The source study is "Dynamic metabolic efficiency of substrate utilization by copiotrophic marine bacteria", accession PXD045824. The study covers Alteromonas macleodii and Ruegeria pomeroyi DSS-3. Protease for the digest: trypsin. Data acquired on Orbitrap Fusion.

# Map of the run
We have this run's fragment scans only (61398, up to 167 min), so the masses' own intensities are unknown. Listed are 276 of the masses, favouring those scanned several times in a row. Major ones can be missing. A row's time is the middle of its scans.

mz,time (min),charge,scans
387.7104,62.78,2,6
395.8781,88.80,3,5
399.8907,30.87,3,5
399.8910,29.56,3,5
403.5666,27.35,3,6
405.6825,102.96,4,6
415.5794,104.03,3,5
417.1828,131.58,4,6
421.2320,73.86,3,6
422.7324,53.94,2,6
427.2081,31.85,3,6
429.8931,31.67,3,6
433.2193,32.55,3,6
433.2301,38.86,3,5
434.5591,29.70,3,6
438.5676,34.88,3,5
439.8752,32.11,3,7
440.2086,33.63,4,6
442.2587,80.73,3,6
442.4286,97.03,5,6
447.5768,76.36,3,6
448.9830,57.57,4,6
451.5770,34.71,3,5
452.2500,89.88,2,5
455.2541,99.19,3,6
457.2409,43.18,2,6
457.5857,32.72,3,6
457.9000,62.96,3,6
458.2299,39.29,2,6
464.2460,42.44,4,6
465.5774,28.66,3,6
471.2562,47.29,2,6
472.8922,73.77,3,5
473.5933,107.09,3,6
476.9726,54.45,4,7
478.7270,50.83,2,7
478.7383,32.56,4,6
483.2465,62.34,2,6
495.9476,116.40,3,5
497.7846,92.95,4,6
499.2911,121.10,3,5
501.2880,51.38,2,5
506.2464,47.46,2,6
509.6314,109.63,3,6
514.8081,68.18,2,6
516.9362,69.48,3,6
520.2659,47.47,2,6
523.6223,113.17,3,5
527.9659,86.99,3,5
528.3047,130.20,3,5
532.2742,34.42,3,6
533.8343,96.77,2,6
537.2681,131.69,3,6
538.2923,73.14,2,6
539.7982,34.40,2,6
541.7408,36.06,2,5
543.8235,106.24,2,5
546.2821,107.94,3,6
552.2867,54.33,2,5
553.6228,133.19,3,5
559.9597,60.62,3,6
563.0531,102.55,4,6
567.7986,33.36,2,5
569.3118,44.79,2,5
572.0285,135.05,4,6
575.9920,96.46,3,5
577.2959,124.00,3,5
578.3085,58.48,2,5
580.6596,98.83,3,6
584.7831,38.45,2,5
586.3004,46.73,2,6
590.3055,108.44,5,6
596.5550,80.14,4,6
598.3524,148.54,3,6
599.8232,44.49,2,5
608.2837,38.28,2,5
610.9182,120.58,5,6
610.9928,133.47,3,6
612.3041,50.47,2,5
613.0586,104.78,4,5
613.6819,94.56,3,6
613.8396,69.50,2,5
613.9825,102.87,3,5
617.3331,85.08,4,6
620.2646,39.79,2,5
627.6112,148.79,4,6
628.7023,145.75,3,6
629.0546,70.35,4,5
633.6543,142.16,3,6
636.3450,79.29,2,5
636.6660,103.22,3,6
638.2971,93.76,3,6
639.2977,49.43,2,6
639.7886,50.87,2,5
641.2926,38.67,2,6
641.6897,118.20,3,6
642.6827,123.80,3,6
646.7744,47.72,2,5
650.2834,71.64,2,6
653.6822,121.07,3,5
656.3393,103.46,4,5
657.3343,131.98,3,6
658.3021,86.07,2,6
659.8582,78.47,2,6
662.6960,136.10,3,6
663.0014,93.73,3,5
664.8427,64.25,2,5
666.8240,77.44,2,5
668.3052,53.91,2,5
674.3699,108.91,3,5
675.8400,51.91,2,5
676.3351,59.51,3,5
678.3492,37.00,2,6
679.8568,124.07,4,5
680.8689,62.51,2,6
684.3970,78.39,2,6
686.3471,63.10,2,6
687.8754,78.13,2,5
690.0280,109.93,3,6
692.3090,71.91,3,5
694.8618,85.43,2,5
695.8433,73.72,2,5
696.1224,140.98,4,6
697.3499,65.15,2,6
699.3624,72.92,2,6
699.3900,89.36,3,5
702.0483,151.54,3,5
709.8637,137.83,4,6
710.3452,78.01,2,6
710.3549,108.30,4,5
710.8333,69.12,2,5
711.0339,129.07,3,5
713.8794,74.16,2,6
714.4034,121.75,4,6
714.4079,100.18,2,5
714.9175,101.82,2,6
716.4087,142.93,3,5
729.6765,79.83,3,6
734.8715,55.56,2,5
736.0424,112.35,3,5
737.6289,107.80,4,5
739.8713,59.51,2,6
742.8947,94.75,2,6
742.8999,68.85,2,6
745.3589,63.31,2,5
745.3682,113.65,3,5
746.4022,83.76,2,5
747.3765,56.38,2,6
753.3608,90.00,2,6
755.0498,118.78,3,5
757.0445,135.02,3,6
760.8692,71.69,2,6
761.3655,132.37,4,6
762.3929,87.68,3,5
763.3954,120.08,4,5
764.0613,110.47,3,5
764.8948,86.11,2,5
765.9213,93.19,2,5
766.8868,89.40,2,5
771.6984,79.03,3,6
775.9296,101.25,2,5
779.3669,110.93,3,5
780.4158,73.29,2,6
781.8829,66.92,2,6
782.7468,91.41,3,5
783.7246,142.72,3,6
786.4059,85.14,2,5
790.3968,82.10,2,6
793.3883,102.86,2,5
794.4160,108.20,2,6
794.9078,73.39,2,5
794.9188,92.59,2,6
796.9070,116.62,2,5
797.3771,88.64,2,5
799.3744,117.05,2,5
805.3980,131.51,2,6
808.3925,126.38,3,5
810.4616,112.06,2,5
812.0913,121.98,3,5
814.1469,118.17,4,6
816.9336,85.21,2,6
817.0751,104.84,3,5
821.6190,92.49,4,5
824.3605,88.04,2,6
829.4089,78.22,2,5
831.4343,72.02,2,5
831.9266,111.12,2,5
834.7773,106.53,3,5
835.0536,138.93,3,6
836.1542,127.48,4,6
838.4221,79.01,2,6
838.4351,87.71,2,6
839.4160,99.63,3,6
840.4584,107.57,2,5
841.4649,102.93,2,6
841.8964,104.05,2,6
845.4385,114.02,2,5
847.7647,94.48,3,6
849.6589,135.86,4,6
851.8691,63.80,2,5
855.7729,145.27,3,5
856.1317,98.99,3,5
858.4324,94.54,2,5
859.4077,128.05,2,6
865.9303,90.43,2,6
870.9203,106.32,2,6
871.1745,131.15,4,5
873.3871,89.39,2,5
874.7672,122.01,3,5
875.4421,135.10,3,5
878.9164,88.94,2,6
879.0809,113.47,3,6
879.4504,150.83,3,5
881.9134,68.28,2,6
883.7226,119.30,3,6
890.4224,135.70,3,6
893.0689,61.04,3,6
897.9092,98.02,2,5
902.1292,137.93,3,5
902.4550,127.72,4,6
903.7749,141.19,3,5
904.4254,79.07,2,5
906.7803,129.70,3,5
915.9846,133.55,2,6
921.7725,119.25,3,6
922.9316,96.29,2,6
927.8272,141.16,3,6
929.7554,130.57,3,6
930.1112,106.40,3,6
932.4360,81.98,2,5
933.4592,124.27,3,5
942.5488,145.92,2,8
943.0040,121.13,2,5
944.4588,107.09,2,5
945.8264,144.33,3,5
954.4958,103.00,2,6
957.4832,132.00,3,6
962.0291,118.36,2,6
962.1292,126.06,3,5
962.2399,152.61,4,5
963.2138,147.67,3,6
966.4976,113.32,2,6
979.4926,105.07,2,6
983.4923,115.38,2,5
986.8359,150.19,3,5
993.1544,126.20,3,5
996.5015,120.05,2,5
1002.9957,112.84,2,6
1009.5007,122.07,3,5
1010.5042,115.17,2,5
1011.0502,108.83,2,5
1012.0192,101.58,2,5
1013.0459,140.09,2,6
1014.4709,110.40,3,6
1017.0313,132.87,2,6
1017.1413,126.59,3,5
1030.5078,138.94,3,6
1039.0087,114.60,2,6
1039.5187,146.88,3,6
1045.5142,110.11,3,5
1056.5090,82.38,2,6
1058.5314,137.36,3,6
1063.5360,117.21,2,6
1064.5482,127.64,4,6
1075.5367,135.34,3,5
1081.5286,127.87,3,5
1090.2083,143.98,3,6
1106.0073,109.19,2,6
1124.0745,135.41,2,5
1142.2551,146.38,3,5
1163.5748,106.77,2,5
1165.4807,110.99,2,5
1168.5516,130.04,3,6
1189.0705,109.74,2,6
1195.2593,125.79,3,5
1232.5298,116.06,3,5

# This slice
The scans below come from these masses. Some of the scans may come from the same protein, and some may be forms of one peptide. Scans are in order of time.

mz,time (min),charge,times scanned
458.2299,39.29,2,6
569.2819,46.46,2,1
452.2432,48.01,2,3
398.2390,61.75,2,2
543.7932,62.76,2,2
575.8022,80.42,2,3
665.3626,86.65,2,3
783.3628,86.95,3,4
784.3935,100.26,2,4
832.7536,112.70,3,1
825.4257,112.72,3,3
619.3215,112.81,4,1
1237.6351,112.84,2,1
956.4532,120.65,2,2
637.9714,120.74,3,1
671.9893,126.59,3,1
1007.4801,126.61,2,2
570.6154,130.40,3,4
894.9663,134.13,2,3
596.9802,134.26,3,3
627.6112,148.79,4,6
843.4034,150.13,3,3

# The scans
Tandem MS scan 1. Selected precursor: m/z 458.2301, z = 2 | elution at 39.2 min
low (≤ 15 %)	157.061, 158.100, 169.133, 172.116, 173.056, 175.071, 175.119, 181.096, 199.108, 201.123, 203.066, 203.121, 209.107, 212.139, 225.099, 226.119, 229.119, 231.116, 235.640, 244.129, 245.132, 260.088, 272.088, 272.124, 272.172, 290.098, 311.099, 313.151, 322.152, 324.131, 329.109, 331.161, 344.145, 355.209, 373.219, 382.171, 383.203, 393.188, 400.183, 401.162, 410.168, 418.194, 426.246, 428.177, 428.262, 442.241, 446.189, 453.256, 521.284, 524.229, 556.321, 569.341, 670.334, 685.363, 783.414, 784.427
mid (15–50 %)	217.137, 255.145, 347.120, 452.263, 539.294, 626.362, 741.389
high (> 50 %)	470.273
Marked peaks:
157.061: b2-H2O
173.056: internal-DG
175.071: b2
175.119: y1
181.096: internal-PT-H2O
199.108: internal-PT
203.066: internal-SD
235.640: y4²⁺
255.145: y2-NH3
260.088: internal-SDG
272.088: b3-H2O
272.124: internal-DGV
272.172: y2
290.098: b3
329.109: b4-H2O
347.120: b4
355.209: y3-H2O
373.219: y3
418.194: a5
428.177: b5-H2O
446.189: b5
452.263: y4-H2O
470.273: y4
569.341: y5
626.362: y6
741.389: y7
Putative peptide: SSDGVPTPR, firm
Source protein: ATP-dependent Clp protease ATP-binding subunit ClpX (clpX, Q5LUP9)

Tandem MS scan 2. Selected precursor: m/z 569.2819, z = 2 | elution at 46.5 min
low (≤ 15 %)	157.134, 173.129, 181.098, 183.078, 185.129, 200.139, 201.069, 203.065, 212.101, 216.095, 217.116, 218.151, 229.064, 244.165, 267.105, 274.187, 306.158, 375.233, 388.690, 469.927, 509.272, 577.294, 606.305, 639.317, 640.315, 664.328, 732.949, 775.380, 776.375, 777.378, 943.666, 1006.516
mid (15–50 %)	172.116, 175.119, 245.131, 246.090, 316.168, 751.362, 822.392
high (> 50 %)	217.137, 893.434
Marked peaks:
157.134: internal-LA-CO
175.119: y1
185.129: internal-LA
203.065: internal-SD
217.137: a2
245.131: b2
274.187: y2
316.168: b3
375.233: y3
577.294: y5
664.328: y6
751.362: y7
822.392: y8
893.434: y9
1006.516: y10
Putative peptide: MLAASSSDTVR, firm
Source protein: Oxidoreductase, 2-nitropropane dioxygenase family (SPO0580, Q5LVW5)

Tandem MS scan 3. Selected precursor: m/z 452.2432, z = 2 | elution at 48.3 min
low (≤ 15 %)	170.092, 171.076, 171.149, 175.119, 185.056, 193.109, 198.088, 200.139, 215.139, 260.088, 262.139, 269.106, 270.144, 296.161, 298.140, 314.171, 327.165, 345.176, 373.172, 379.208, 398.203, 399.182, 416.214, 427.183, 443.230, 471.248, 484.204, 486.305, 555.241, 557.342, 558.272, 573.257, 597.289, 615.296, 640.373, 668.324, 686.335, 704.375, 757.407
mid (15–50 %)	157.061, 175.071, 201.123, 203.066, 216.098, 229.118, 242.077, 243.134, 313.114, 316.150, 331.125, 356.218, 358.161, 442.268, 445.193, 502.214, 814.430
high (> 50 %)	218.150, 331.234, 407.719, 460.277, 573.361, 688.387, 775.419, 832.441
Marked peaks:
175.071: internal-SD-CO
185.056: internal-SD-H2O
198.088: b3-H2O
200.139: y2-H2O
201.123: y2-NH3
203.066: internal-SD
215.139: internal-IE-CO
216.098: b3
218.150: y2
229.118: internal-DI
242.077: internal-GSD-H2O
243.134: internal-IE
260.088: internal-GSD
296.161: internal-ELA-H2O
298.140: internal-SDI-H2O
313.114: b4-H2O
314.171: internal-ELA
316.150: internal-SDI
331.125: b4
331.234: y3
356.218: internal-IEL
358.161: internal-DIE
373.172: internal-GSDI
379.208: y7-H2O²⁺
407.719: y8-H2O²⁺
442.268: y4-H2O
445.193: internal-SDIE
460.277: y4
471.248: internal-DIEL
555.241: b6-H2O
573.257: b6
573.361: y5
668.324: b7-H2O
686.335: b7
688.387: y6
757.407: y7-H2O
775.419: y7
814.430: y8-H2O
832.441: y8
Putative peptide: AGSDIELAK, firm
Source protein: ATP-dependent Clp protease ATP-binding subunit ClpX (clpX, Q5LUP9)

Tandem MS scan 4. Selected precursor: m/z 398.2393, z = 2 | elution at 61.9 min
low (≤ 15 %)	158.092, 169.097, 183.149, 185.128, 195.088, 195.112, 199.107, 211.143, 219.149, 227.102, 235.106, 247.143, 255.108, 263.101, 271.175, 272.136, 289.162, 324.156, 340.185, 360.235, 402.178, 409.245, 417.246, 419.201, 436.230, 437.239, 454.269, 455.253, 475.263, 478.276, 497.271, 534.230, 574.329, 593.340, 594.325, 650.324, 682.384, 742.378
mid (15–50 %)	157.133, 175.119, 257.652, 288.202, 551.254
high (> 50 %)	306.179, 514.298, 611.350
Marked peaks:
157.133: a2
158.092: y1-NH3
169.097: internal-AP
175.119: y1
185.128: b2
195.112: internal-PP
199.107: internal-PE-CO
227.102: internal-PE
257.652: y4²⁺
271.175: y2-NH3
288.202: y2
306.179: y5²⁺
324.156: internal-PPE
340.185: internal-PEL
417.246: y3
437.239: internal-PPEL
497.271: y4-NH3
514.298: y4
593.340: y5-H2O
594.325: y5-NH3
611.350: y5
682.384: y6
Putative peptide: LAPPELR, firm
Source protein: glutathione transferase (SPO1257, Q5LU03)

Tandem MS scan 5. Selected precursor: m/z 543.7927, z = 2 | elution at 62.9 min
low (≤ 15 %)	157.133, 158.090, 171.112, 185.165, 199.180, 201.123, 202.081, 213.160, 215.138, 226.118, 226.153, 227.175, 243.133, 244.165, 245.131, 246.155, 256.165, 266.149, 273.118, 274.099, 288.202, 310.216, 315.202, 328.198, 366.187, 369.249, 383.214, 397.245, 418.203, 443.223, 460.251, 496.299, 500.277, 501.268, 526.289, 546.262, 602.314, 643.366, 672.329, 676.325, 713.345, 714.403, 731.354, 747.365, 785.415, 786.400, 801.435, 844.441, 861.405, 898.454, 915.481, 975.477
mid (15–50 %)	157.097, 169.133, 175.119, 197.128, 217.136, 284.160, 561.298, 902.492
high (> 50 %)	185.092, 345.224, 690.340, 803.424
Marked peaks:
157.097: a2
158.090: y1-NH3
169.133: internal-PV-CO
171.112: internal-GI
175.119: y1
185.092: b2
185.165: internal-VI-CO
197.128: internal-PV
213.160: internal-VI
215.138: internal-IE-CO
243.133: internal-IE
256.165: a3
266.149: b3-H2O
284.160: b3
288.202: y2
328.198: y3-NH3
345.224: y3
369.249: a4
397.245: b4
443.223: y4-NH3
460.251: y4
500.277: y9²⁺
526.289: b5
561.298: y5
672.329: y6-H2O
690.340: y6
785.415: y7-H2O
786.400: y7-NH3
803.424: y7
902.492: y8
Putative peptide: SPVIETDGIR, firm
Source protein: glutathione transferase (SPO1257, Q5LU03)

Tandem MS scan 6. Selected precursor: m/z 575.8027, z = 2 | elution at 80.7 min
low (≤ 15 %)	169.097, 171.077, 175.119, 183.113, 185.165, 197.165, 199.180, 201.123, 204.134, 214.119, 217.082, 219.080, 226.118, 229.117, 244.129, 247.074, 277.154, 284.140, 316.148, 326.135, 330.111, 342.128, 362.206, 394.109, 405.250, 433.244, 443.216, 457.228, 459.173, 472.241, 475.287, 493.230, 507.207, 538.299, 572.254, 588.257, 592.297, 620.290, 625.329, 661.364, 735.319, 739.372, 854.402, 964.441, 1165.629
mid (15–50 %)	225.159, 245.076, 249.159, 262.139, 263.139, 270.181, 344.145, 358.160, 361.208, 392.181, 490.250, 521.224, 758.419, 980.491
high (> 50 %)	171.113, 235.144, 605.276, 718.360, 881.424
Marked peaks:
171.113: b2
201.123: internal-ID-CO
217.082: internal-DE-CO
229.117: internal-ID
235.144: internal-VY-CO
244.129: y2-H2O
245.076: internal-DE
249.159: internal-YI-CO
262.139: y2
263.139: internal-VY
270.181: b3
277.154: internal-YI
326.135: internal-DEV-H2O
344.145: internal-DEV
358.160: internal-IDE
361.208: y3
392.181: internal-YID
405.250: a4
433.244: b4
457.228: internal-IDEV
459.173: internal-DEVD
472.241: y4-H2O
490.250: y4
521.224: internal-YIDE
605.276: y5
718.360: y6
881.424: y7
980.491: y8
Putative peptide: GIVYIDEVDK, firm
Source protein: ATP-dependent Clp protease ATP-binding subunit ClpX (clpX, Q5LUP9)

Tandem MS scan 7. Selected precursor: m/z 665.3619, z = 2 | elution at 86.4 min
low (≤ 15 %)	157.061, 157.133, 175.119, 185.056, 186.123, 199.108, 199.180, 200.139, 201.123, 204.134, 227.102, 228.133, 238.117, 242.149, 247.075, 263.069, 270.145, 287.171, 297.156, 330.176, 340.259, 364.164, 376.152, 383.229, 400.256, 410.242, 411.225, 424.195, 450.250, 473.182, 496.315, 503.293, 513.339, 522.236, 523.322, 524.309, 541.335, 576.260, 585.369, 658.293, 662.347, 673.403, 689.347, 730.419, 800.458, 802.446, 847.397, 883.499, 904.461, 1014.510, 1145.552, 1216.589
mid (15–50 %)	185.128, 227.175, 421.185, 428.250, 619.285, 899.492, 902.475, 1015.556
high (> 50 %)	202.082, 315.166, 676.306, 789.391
Marked peaks:
185.056: b2-NH3
186.123: y2-H2O
199.108: internal-PT
199.180: internal-IL-CO
200.139: internal-NI-CO
202.082: b2
204.134: y2
227.175: internal-IL
228.133: internal-NI
287.171: a3
297.156: b3-H2O
315.166: b3
340.259: internal-ILL
364.164: y3
400.256: a4
410.242: b4-H2O
411.225: b4-NH3
421.185: y4
428.250: b4
473.182: internal-PTGC(+57.02)G
513.339: a5
522.236: y5
523.322: b5-H2O
524.309: b5-NH3
541.335: b5
619.285: y6
658.293: y7-H2O
676.306: y7
789.391: y8
902.475: y9
1015.556: y10
Putative peptide: SNILLIGPTGC(+57.02)GK, firm
Source protein: ATP-dependent Clp protease ATP-binding subunit ClpX (clpX, Q5LUP9)
Likely interfering peptide: IAMDPEGIQLSR, 2+, precursor 665.34. Ions: y1 175.119, b2 185.128, y4 503.293, y6 673.403, y8 899.492, y10 1145.552, y11 1216.589

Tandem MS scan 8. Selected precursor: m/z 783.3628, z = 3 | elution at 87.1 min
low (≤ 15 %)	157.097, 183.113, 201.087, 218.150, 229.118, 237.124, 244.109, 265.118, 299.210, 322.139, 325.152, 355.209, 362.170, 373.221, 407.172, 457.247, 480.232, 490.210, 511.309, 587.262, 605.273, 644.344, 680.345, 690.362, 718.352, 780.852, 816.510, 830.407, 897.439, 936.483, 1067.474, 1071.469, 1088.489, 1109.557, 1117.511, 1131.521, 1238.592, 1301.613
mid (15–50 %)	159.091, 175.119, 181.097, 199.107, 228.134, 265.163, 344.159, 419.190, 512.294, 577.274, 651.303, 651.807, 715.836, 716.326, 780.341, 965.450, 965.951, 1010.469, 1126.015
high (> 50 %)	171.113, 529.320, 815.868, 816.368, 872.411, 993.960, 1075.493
Marked peaks: no ion series assigned
Putative peptide: not identified

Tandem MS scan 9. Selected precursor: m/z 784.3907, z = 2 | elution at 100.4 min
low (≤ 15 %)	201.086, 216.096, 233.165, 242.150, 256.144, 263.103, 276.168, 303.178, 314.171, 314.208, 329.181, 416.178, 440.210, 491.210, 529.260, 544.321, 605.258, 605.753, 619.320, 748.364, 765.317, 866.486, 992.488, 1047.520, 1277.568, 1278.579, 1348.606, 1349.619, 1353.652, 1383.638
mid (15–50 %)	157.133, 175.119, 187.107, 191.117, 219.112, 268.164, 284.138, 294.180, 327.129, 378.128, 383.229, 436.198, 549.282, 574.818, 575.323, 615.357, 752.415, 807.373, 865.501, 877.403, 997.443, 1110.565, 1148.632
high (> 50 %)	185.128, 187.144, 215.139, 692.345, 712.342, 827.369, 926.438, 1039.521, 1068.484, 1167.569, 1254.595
Marked peaks:
157.133: a2
175.119: y1
185.128: b2
201.086: internal-AE
216.096: internal-SGA
242.150: internal-GAI
276.168: y2
314.171: b3
329.181: internal-SGAI
436.198: y3
440.210: b5-H2O
529.260: b6
549.282: y4
712.342: y5
827.369: y6
926.438: y7
1039.521: y8
1110.565: y9
1167.569: y10
1254.595: y11
1383.638: y12
Putative peptide: LAESGAIVDYLC(+57.02)TR, firm
Source protein: glutathione transferase (SPO1257, Q5LU03)

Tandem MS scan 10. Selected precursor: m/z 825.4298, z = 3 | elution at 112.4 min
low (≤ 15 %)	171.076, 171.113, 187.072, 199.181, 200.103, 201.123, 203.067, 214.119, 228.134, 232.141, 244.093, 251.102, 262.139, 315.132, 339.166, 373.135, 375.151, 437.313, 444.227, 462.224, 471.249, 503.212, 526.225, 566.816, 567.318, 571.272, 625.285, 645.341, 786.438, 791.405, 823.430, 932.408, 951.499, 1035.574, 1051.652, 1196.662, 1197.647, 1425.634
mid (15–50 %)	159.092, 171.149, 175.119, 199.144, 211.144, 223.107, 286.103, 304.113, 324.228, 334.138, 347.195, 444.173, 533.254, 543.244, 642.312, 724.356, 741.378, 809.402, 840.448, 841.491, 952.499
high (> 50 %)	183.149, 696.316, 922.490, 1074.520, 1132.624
Marked peaks:
171.113: internal-AV
171.149: a2
183.149: internal-PL-CO
187.072: internal-DA
199.144: b2
200.103: internal-AQ
201.123: internal-VT
203.067: internal-SD
211.144: internal-PL
214.119: internal-VN
244.093: internal-NE
286.103: internal-TSD-H2O
304.113: internal-TSD
315.132: internal-DAQ
324.228: internal-PLL
347.195: y3
373.135: internal-NEE
375.151: internal-TSDA
437.313: internal-PLLI
444.173: internal-NEEA
462.224: y4
533.254: y5
566.816: y10²⁺
567.318: y10²⁺+i
696.316: y6
724.356: b7-NH3
741.378: b7
791.405: y7-H2O
809.402: y7
823.430: b8-NH3
840.448: b8
922.490: y8
1035.574: y9
1132.624: y10
Putative peptide: VVVNEEAVTSDAQPLLIYADAEK, firm
Source protein: ATP-dependent Clp protease ATP-binding subunit ClpX (clpX, Q5LUP9)

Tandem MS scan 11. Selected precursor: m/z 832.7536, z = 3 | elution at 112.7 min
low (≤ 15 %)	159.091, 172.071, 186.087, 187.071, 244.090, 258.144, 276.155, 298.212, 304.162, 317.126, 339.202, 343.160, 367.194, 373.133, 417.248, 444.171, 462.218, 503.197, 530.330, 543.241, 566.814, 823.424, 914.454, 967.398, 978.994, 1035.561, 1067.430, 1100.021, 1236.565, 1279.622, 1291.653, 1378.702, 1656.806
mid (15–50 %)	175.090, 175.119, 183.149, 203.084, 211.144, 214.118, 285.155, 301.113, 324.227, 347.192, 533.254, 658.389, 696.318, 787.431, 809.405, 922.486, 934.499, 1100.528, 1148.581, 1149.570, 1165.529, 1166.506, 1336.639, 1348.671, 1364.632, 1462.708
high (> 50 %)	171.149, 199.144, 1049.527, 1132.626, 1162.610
Compared with scan 10, this peptide measures about 21.97 Da heavier. Shared peaks include that scan's y4, y5, y6, y7, y8, y9, y10 and y10²⁺.
Marked peaks:
171.149: a2
183.149: internal-PL-CO
187.071: internal-AD
199.144: b2
211.144: internal-PL
214.118: internal-VN
244.090: internal-NE
258.144: y2-H2O
276.155: y2
298.212: b3
324.227: internal-PLL
339.202: internal-QPL
343.160: internal-VNE
347.192: y3
373.133: internal-NEE
444.171: internal-NEEA
462.218: y4
533.254: y5
566.814: y10²⁺
696.318: y6
809.405: y7
823.424: b8-NH3
922.486: y8
1035.561: y9
1100.021: y20²⁺
1100.528: y20²⁺+i
1132.626: y10
1149.570: y21²⁺
1165.529: b11
1236.565: b12
1336.639: a13
1364.632: b13
1656.806: y15
Putative peptide: VVVNEEAVTSDAQPLLIYADAEK with a sodium ion in place of a proton (+21.982 Da) (unlocalised), good
Source protein: ATP-dependent Clp protease ATP-binding subunit ClpX (clpX, Q5LUP9)

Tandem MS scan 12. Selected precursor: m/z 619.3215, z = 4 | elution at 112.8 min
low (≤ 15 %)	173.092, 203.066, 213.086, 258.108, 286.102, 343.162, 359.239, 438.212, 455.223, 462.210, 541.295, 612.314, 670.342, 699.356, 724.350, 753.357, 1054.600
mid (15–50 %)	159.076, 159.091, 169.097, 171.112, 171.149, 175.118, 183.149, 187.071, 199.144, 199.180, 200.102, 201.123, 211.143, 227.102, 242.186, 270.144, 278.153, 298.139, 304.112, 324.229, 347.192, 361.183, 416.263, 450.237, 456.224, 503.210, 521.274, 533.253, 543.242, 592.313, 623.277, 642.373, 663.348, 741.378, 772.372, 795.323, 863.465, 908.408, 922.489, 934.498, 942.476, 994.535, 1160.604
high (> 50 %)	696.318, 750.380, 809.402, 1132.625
Same neutral mass as scan 10, in a different charge state and at about the same time. Shared peaks include that scan's b2, b7, y3, y5, y6, y7, y8 and y10.
Marked peaks:
171.149: a2
199.144: b2
258.108: internal-ADA
286.102: internal-TSD-H2O
304.112: internal-TSD
324.229: internal-PLL
343.162: internal-VNE
347.192: y3
533.253: y5
541.295: b5
670.342: b6
696.318: y6
724.350: b7-NH3
741.378: b7
809.402: y7
922.489: y8
1132.625: y10
Putative peptide: VVVNEEAVTSDAQPLLIYADAEK, good
Source protein: ATP-dependent Clp protease ATP-binding subunit ClpX (clpX, Q5LUP9)
Likely interfering peptide: LKPATWPEALSAAATAMK, 3+, precursor 619.67. Ions: b2 242.186, y2 278.153, y4 450.237, y5 521.274, y6 592.313, y7 663.348, y8 750.380, y9 863.465, y10 934.498, b9 994.535, y12 1160.604

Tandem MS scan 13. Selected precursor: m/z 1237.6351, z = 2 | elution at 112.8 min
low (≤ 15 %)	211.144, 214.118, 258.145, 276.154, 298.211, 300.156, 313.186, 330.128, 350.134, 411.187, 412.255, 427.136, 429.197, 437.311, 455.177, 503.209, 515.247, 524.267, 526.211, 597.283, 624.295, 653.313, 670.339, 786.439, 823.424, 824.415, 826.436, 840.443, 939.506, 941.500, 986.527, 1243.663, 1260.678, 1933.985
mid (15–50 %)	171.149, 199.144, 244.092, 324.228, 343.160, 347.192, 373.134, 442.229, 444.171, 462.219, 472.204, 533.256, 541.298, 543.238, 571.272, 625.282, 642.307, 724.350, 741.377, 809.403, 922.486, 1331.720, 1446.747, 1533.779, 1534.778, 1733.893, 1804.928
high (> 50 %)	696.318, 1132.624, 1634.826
Same neutral mass as scan 12, at another charge and at about the same time. Shared peaks include scan 12's b6, b7, y3, y5, y6, y7, y8 and y10.
Marked peaks:
171.149: a2
199.144: b2
211.144: internal-PL
214.118: internal-VN
244.092: internal-NE
258.145: y2-H2O
276.154: y2
298.211: b3
300.156: internal-EAV
313.186: internal-VVN
324.228: internal-PLL
330.128: internal-EEA
343.160: internal-VNE
347.192: y3
350.134: internal-YAD
373.134: internal-NEE
412.255: b4
429.197: internal-EEAV
437.311: internal-PLLI
442.229: internal-VVNE
444.171: internal-NEEA
462.219: y4
472.204: internal-VNEE
515.247: y5-H2O
524.267: b5-NH3
533.256: y5
541.298: b5
653.313: b6-NH3
670.339: b6
696.318: y6
724.350: b7-NH3
741.377: b7
809.403: y7
823.424: b8-NH3
840.443: b8
922.486: y8
941.500: b9
1132.624: y10
1243.663: y11-NH3
1260.678: y11
1331.720: y12
1446.747: y13
1533.779: y14
1534.778: b15-H2O
1634.826: y15
1733.893: y16
1804.928: y17
1933.985: y18
Putative peptide: VVVNEEAVTSDAQPLLIYADAEK, firm
Source protein: ATP-dependent Clp protease ATP-binding subunit ClpX (clpX, Q5LUP9)

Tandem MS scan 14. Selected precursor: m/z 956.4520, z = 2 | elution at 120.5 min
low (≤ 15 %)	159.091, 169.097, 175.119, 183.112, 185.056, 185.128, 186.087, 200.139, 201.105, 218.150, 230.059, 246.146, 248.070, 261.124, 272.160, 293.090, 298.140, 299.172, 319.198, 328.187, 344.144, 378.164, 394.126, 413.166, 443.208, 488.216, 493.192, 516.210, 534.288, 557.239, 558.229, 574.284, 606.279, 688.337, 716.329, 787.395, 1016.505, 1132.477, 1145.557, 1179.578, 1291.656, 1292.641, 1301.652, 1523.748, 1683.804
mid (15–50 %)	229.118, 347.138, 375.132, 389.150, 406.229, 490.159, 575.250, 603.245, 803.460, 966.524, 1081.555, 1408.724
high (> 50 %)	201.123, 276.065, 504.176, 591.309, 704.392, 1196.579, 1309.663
Marked peaks:
186.087: internal-GQ
200.139: y2-H2O
201.123: a2
218.150: y2
229.118: b2
248.070: internal-C(+57.02)D-CO
276.065: internal-C(+57.02)D
299.172: internal-IGQ
319.198: y3
328.187: internal-DVL
344.144: internal-LDD
375.132: internal-C(+57.02)DV
378.164: internal-DYV
389.150: b3
394.126: internal-DDY
406.229: y4
488.216: internal-IC(+57.02)DV
493.192: internal-DDYV
504.176: b4
534.288: y5
574.284: y6-NH3
575.250: a5
591.309: y6
603.245: b5
688.337: a6
704.392: y7
716.329: b6
803.460: y8
966.524: y9
1081.555: y10
1196.579: y11
1291.656: y12-H2O
1292.641: y12-NH3
1309.663: y12
1408.724: y13
1523.748: y14
1683.804: y15
Putative peptide: DIC(+57.02)DVLDDYVIGQSTAK, firm
Source protein: ATP-dependent Clp protease ATP-binding subunit ClpX (clpX, Q5LUP9)

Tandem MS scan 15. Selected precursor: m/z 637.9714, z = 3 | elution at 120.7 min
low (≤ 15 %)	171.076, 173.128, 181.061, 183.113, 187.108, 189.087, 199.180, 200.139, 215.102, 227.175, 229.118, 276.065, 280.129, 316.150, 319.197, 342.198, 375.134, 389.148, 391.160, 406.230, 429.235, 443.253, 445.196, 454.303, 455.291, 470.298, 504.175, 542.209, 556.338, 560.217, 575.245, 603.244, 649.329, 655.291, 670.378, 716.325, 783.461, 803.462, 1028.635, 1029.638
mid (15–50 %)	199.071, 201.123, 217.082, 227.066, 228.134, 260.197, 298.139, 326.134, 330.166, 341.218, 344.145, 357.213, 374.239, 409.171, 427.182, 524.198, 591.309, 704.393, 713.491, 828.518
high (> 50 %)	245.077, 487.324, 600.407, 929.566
Same neutral mass as scan 14, at another charge and at about the same time. The peaks in common include that scan's b4, b5, b6, y3, y4, y6, y7 and y8.
Marked peaks:
200.139: y2-H2O
201.123: a2
229.118: b2
319.197: y3
389.148: b3
406.230: y4
504.175: b4
575.245: a5
591.309: y6
603.244: b5
704.393: y7
716.325: b6
803.462: y8
Putative peptide: DIC(+57.02)DVLDDYVIGQSTAK, good
Source protein: ATP-dependent Clp protease ATP-binding subunit ClpX (clpX, Q5LUP9)
Likely interfering peptide: EDVTDIILNLK, 2+, precursor 636.85. Ions: b2 245.077, y2 260.197, b3 344.145, y3 374.239, y4 487.324, b5 560.217, y5 600.407, y6 713.491, y7 828.518, y8 929.566, y9 1028.635

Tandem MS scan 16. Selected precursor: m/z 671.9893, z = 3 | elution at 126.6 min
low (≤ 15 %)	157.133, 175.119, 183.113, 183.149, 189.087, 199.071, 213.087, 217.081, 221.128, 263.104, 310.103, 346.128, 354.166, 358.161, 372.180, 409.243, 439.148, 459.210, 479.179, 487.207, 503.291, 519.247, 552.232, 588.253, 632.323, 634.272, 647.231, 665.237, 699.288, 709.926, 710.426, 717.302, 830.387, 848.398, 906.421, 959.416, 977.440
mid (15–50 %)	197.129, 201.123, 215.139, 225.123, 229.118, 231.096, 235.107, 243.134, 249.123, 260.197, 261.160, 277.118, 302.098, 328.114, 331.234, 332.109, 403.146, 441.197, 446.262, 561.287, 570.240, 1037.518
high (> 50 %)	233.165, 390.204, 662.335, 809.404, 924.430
Marked peaks:
189.087: internal-DT-CO
199.071: internal-DT-H2O
201.123: internal-LD-CO
213.087: internal-TE-H2O
215.139: internal-EL-CO
217.081: internal-DT
221.128: internal-FT-CO
225.123: internal-EL-H2O
229.118: internal-LD
231.096: internal-TE
233.165: a2
235.107: internal-DF-CO
243.134: internal-EL
249.123: internal-FT
260.197: y2
261.160: b2
263.104: internal-DF
277.118: internal-FE
302.098: internal-DDA
331.234: y3
332.109: internal-TDD
358.161: internal-LED
390.204: b3
403.146: internal-TDDA
446.262: y4
459.210: internal-LEDT
479.179: internal-DFTD
487.207: internal-ELED
503.291: b4
519.247: internal-FELE
561.287: y5
632.323: b5
662.335: y6
809.404: y7
830.387: b7-H2O
848.398: b7
906.421: y8-H2O
924.430: y8
977.440: b8
1037.518: y9
Putative peptide: LFELEDTELDFTDDALK, firm
Source protein: ATP-dependent Clp protease ATP-binding subunit ClpX (clpX, Q5LUP9)

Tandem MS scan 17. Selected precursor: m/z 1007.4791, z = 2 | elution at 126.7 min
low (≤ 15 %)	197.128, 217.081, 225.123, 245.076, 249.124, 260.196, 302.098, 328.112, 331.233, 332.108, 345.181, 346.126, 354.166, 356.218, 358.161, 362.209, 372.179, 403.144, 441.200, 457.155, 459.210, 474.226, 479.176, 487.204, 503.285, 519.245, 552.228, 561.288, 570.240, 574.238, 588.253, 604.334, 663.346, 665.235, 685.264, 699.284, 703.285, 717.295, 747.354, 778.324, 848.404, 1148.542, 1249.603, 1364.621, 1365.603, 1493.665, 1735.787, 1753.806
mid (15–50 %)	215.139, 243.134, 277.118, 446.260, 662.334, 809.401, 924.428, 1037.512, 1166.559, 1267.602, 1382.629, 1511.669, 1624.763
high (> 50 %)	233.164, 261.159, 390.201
The same neutral mass as scan 16, in a different charge state and at about the same time. Shared peaks include that scan's y2, y3, y4, y5, y6, y7, y8 and y9.
Marked peaks:
215.139: internal-EL-CO
217.081: internal-DT
225.123: internal-EL-H2O
233.164: a2
243.134: internal-EL
245.076: internal-ED
249.124: internal-FT
260.196: y2
261.159: b2
277.118: internal-FE
302.098: internal-DDA
328.112: internal-EDT-H2O
331.233: y3
332.108: internal-TDD
346.126: internal-EDT
354.166: internal-ELE-H2O
358.161: internal-LED
362.209: a3
372.179: internal-ELE
390.201: b3
403.144: internal-TDDA
446.260: y4
459.210: internal-LEDT
479.176: internal-DFTD
487.204: internal-ELED
503.285: b4
519.245: internal-FELE
561.288: y5
662.334: y6
747.354: b6
809.401: y7
848.404: b7
924.428: y8
1037.512: y9
1148.542: y10-H2O
1166.559: y10
1249.603: y11-H2O
1267.602: y11
1364.621: y12-H2O
1365.603: y12-NH3
1382.629: y12
1493.665: y13-H2O
1511.669: y13
1624.763: y14
1735.787: y15-H2O
1753.806: y15
Putative peptide: LFELEDTELDFTDDALK, firm
Source protein: ATP-dependent Clp protease ATP-binding subunit ClpX (clpX, Q5LUP9)

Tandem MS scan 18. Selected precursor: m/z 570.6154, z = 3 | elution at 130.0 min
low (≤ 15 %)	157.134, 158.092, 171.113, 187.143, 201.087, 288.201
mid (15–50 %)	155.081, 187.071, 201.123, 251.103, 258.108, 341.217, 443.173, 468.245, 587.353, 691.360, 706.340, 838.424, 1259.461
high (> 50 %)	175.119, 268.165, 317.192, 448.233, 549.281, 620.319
Marked peaks:
155.081: internal-PG
158.092: y1-NH3
171.113: internal-GL
175.119: y1
187.071: internal-GE
201.087: internal-AE
258.108: b3
268.165: internal-PGL
317.192: y3
448.233: y4
468.245: internal-PGLAE
549.281: y5
620.319: y6
691.360: y7
838.424: y8
Putative peptide: AGEFPGLAEFAATMAAR, firm
Source protein: glutathione transferase (SPO1257, Q5LU03)

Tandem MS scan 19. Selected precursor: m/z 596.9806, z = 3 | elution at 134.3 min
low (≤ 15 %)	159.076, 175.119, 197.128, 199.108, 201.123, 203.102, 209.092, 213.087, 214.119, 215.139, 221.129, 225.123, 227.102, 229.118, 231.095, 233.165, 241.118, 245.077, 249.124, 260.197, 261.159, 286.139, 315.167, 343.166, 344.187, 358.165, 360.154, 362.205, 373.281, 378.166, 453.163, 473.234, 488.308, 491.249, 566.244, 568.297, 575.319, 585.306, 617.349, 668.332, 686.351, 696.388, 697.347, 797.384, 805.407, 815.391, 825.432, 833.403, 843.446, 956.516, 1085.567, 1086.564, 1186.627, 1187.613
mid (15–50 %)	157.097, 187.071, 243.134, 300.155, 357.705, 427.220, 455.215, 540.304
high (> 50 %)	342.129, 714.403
Marked peaks:
157.097: b2
159.076: internal-GE-CO
187.071: internal-GE
199.108: internal-EP-CO
201.123: internal-DL-CO
209.092: internal-EP-H2O
214.119: b3
215.139: internal-EL-CO
221.129: internal-FT-CO
225.123: internal-EL-H2O
227.102: internal-EP
229.118: internal-DL
233.165: internal-LF-CO
243.134: internal-EL
245.077: internal-ED
249.124: internal-FT
260.197: y2
261.159: internal-LF
286.139: internal-VGE
300.155: internal-GEL
342.129: internal-PED
357.705: y6²⁺
360.154: internal-FTE-H2O
362.205: internal-LFT
373.281: y3
378.166: internal-FTE
455.215: internal-PEDL
488.308: y4
491.249: internal-ELFT
568.297: internal-PEDLL
585.306: b6-H2O
617.349: y5
686.351: b7-H2O
696.388: y6-H2O
714.403: y6
805.407: a8
815.391: b8-H2O
825.432: y7-H2O
833.403: b8
843.446: y7
1085.567: y9
1186.627: y10
Putative peptide: GVGELFTELEPEDLLK, firm
Source protein: ATP-dependent Clp protease ATP-binding subunit ClpX (clpX, Q5LUP9)

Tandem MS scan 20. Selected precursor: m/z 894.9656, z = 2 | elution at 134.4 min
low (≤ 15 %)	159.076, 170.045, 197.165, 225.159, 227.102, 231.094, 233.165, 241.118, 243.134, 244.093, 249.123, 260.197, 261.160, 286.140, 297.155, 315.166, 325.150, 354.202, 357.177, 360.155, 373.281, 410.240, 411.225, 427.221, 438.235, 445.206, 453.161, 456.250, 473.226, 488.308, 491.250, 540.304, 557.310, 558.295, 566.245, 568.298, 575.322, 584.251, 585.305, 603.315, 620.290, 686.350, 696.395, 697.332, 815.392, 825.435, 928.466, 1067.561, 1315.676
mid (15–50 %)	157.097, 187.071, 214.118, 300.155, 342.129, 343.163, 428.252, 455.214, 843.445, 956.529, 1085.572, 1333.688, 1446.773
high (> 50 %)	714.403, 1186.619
Same neutral mass as scan 19, in a different charge state and at about the same time. Recurring here: scan 19's b3, y2, y3, y4, y6, y7, y9 and y10.
Marked peaks:
157.097: b2
159.076: internal-GE-CO
187.071: internal-GE
214.118: b3
227.102: internal-EP
233.165: internal-LF-CO
243.134: internal-EL
249.123: internal-FT
260.197: y2
261.160: internal-LF
286.140: internal-VGE
300.155: internal-GEL
315.166: a4
325.150: b4-H2O
342.129: internal-PED
343.163: b4
373.281: y3
428.252: a5
438.235: b5-H2O
455.214: internal-PEDL
456.250: b5
473.226: internal-TELE
488.308: y4
491.250: internal-ELFT
568.298: internal-PEDLL
575.322: a6
585.305: b6-H2O
603.315: b6
686.350: b7-H2O
696.395: y6-H2O
714.403: y6
815.392: b8-H2O
825.435: y7-H2O
843.445: y7
956.529: y8
1067.561: y9-H2O
1085.572: y9
1186.619: y10
1315.676: y11-H2O
1333.688: y11
1446.773: y12
Putative peptide: GVGELFTELEPEDLLK, firm
Source protein: ATP-dependent Clp protease ATP-binding subunit ClpX (clpX, Q5LUP9)

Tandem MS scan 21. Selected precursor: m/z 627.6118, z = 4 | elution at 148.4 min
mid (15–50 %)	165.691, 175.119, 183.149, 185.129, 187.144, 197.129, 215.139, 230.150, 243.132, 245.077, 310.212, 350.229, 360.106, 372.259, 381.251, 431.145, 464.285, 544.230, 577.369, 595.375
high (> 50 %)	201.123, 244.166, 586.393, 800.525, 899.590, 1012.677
Marked peaks:
183.149: a2
185.129: internal-LA
187.144: internal-TL-CO
197.129: internal-PV
201.123: internal-VT
215.139: internal-TL
230.150: internal-TK
243.132: internal-LE
244.166: y2
245.077: internal-ED
310.212: b3
360.106: internal-DED
372.259: y3
381.251: internal-PVLA
577.369: b6-H2O
586.393: y5
595.375: b6
800.525: y7
899.590: y8
1012.677: y9
Putative peptide: LPVLATLEDLDEDALVTILTKPK, good
Source protein: ATP-dependent Clp protease ATP-binding subunit ClpX (clpX, Q5LUP9)

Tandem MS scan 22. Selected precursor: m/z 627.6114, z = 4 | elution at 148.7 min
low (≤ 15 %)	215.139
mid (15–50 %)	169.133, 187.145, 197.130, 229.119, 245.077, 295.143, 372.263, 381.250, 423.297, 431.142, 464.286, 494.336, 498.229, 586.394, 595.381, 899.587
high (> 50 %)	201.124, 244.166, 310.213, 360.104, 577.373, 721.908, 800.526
Same precursor as scan 21 and at about the same time. Recurring here: that scan's b3, b6, y2, y3, y5, y7 and y8.
Marked peaks:
169.133: internal-PV-CO
187.145: internal-TL-CO
197.130: internal-PV
201.124: internal-VT
215.139: internal-TL
229.119: internal-DL
244.166: y2
245.077: internal-ED
310.213: b3
360.104: internal-DED
372.263: y3
381.250: internal-PVLA
423.297: b4
431.142: internal-DEDA
494.336: b5
577.373: b6-H2O
586.394: y5
595.381: b6
721.908: y13²⁺
800.526: y7
899.587: y8
Putative peptide: LPVLATLEDLDEDALVTILTKPK, good
Source protein: ATP-dependent Clp protease ATP-binding subunit ClpX (clpX, Q5LUP9)

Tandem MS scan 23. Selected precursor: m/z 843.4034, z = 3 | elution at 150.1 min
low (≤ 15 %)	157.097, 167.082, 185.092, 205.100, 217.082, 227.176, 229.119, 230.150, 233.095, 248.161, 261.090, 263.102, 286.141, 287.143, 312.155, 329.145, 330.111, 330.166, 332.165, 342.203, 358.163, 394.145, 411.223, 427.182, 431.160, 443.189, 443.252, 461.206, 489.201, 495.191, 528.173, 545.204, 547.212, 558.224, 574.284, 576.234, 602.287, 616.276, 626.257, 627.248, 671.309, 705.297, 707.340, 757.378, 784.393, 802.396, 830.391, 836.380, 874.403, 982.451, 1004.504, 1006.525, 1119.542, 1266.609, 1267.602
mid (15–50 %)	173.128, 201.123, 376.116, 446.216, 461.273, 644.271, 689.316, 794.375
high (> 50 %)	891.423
Marked peaks:
157.097: internal-PS-CO
167.082: internal-PS-H2O
173.128: a2
185.092: internal-PS
201.123: b2
205.100: internal-TM-CO
217.082: internal-DT
227.176: internal-IL
229.119: internal-DI
230.150: y2-H2O
233.095: internal-TM
248.161: y2
261.090: internal-ME
263.102: internal-FD
312.155: internal-LDT-H2O
329.145: internal-DNV
330.166: internal-LDT
332.165: b3
342.203: internal-DIL
358.163: internal-EDI
376.116: internal-MED
394.145: internal-MFD
431.160: internal-PSMD
443.252: internal-LLDT
446.216: y8²⁺
461.206: b4
461.273: y4
489.201: internal-IMED
495.191: internal-DTMF
545.204: internal-PSMDN
558.224: b5-H2O
576.234: b5
644.271: internal-PSMDNV
671.309: b6-H2O
689.316: b6
707.340: y6
784.393: b7-H2O
794.375: y7
802.396: b7
874.403: y8-NH3
891.423: y8
1004.504: y9
1119.542: y10
1266.609: y11
1267.602: y11+i
Putative peptide: SIMEDILLDTMFDLPSMDNVTK, good
Source protein: ATP-dependent Clp protease ATP-binding subunit ClpX (clpX, Q5LUP9)

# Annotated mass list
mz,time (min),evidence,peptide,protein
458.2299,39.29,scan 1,SSDGVPTPR,clpX
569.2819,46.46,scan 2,MLAASSSDTVR,"Oxidoreductase, 2-nitropropane dioxygenase family (Q5LVW5)"
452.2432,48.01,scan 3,AGSDIELAK,clpX
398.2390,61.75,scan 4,LAPPELR,glutathione transferase (Q5LU03)
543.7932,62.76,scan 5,SPVIETDGIR,glutathione transferase (Q5LU03)
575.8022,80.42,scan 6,GIVYIDEVDK,clpX
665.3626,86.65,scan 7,SNILLIGPTGC(+57.02)GK,clpX
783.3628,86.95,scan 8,unknown,-
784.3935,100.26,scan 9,LAESGAIVDYLC(+57.02)TR,glutathione transferase (Q5LU03)
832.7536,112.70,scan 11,VVVNEEAVTSDAQPLLIYADAEK with a sodium ion in place of a proton (+21.982 Da); the site is not settled,clpX
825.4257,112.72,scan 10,VVVNEEAVTSDAQPLLIYADAEK,clpX
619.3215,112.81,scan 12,VVVNEEAVTSDAQPLLIYADAEK,clpX
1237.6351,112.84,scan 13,VVVNEEAVTSDAQPLLIYADAEK,clpX
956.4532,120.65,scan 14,DIC(+57.02)DVLDDYVIGQSTAK,clpX
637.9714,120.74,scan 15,DIC(+57.02)DVLDDYVIGQSTAK,clpX
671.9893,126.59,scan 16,LFELEDTELDFTDDALK,clpX
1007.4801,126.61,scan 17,LFELEDTELDFTDDALK,clpX
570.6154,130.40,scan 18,AGEFPGLAEFAATMAAR,glutathione transferase (Q5LU03)
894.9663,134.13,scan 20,GVGELFTELEPEDLLK,clpX
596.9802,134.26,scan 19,GVGELFTELEPEDLLK,clpX
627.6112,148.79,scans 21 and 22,LPVLATLEDLDEDALVTILTKPK,clpX
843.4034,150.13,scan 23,SIMEDILLDTMFDLPSMDNVTK,clpX

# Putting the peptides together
- Scans 1, 3, 6, 7, 10, 11, 12, 13, 14, 15, 16, 17, 19, 20, 21, 22 and 23: 10 peptides of ATP-dependent Clp protease ATP-binding subunit ClpX (clpX, Q5LUP9). These scans cover residues 59-84, 104-125, 179-188, 280-295, 306-328, 338-354 and 372-416 of its 422 residues.
- Scans 4, 5, 9 and 18: 4 peptides of glutathione transferase (SPO1257, Q5LU03). These scans cover residues 39-45, 53-76 and 174-190 of its 203 residues.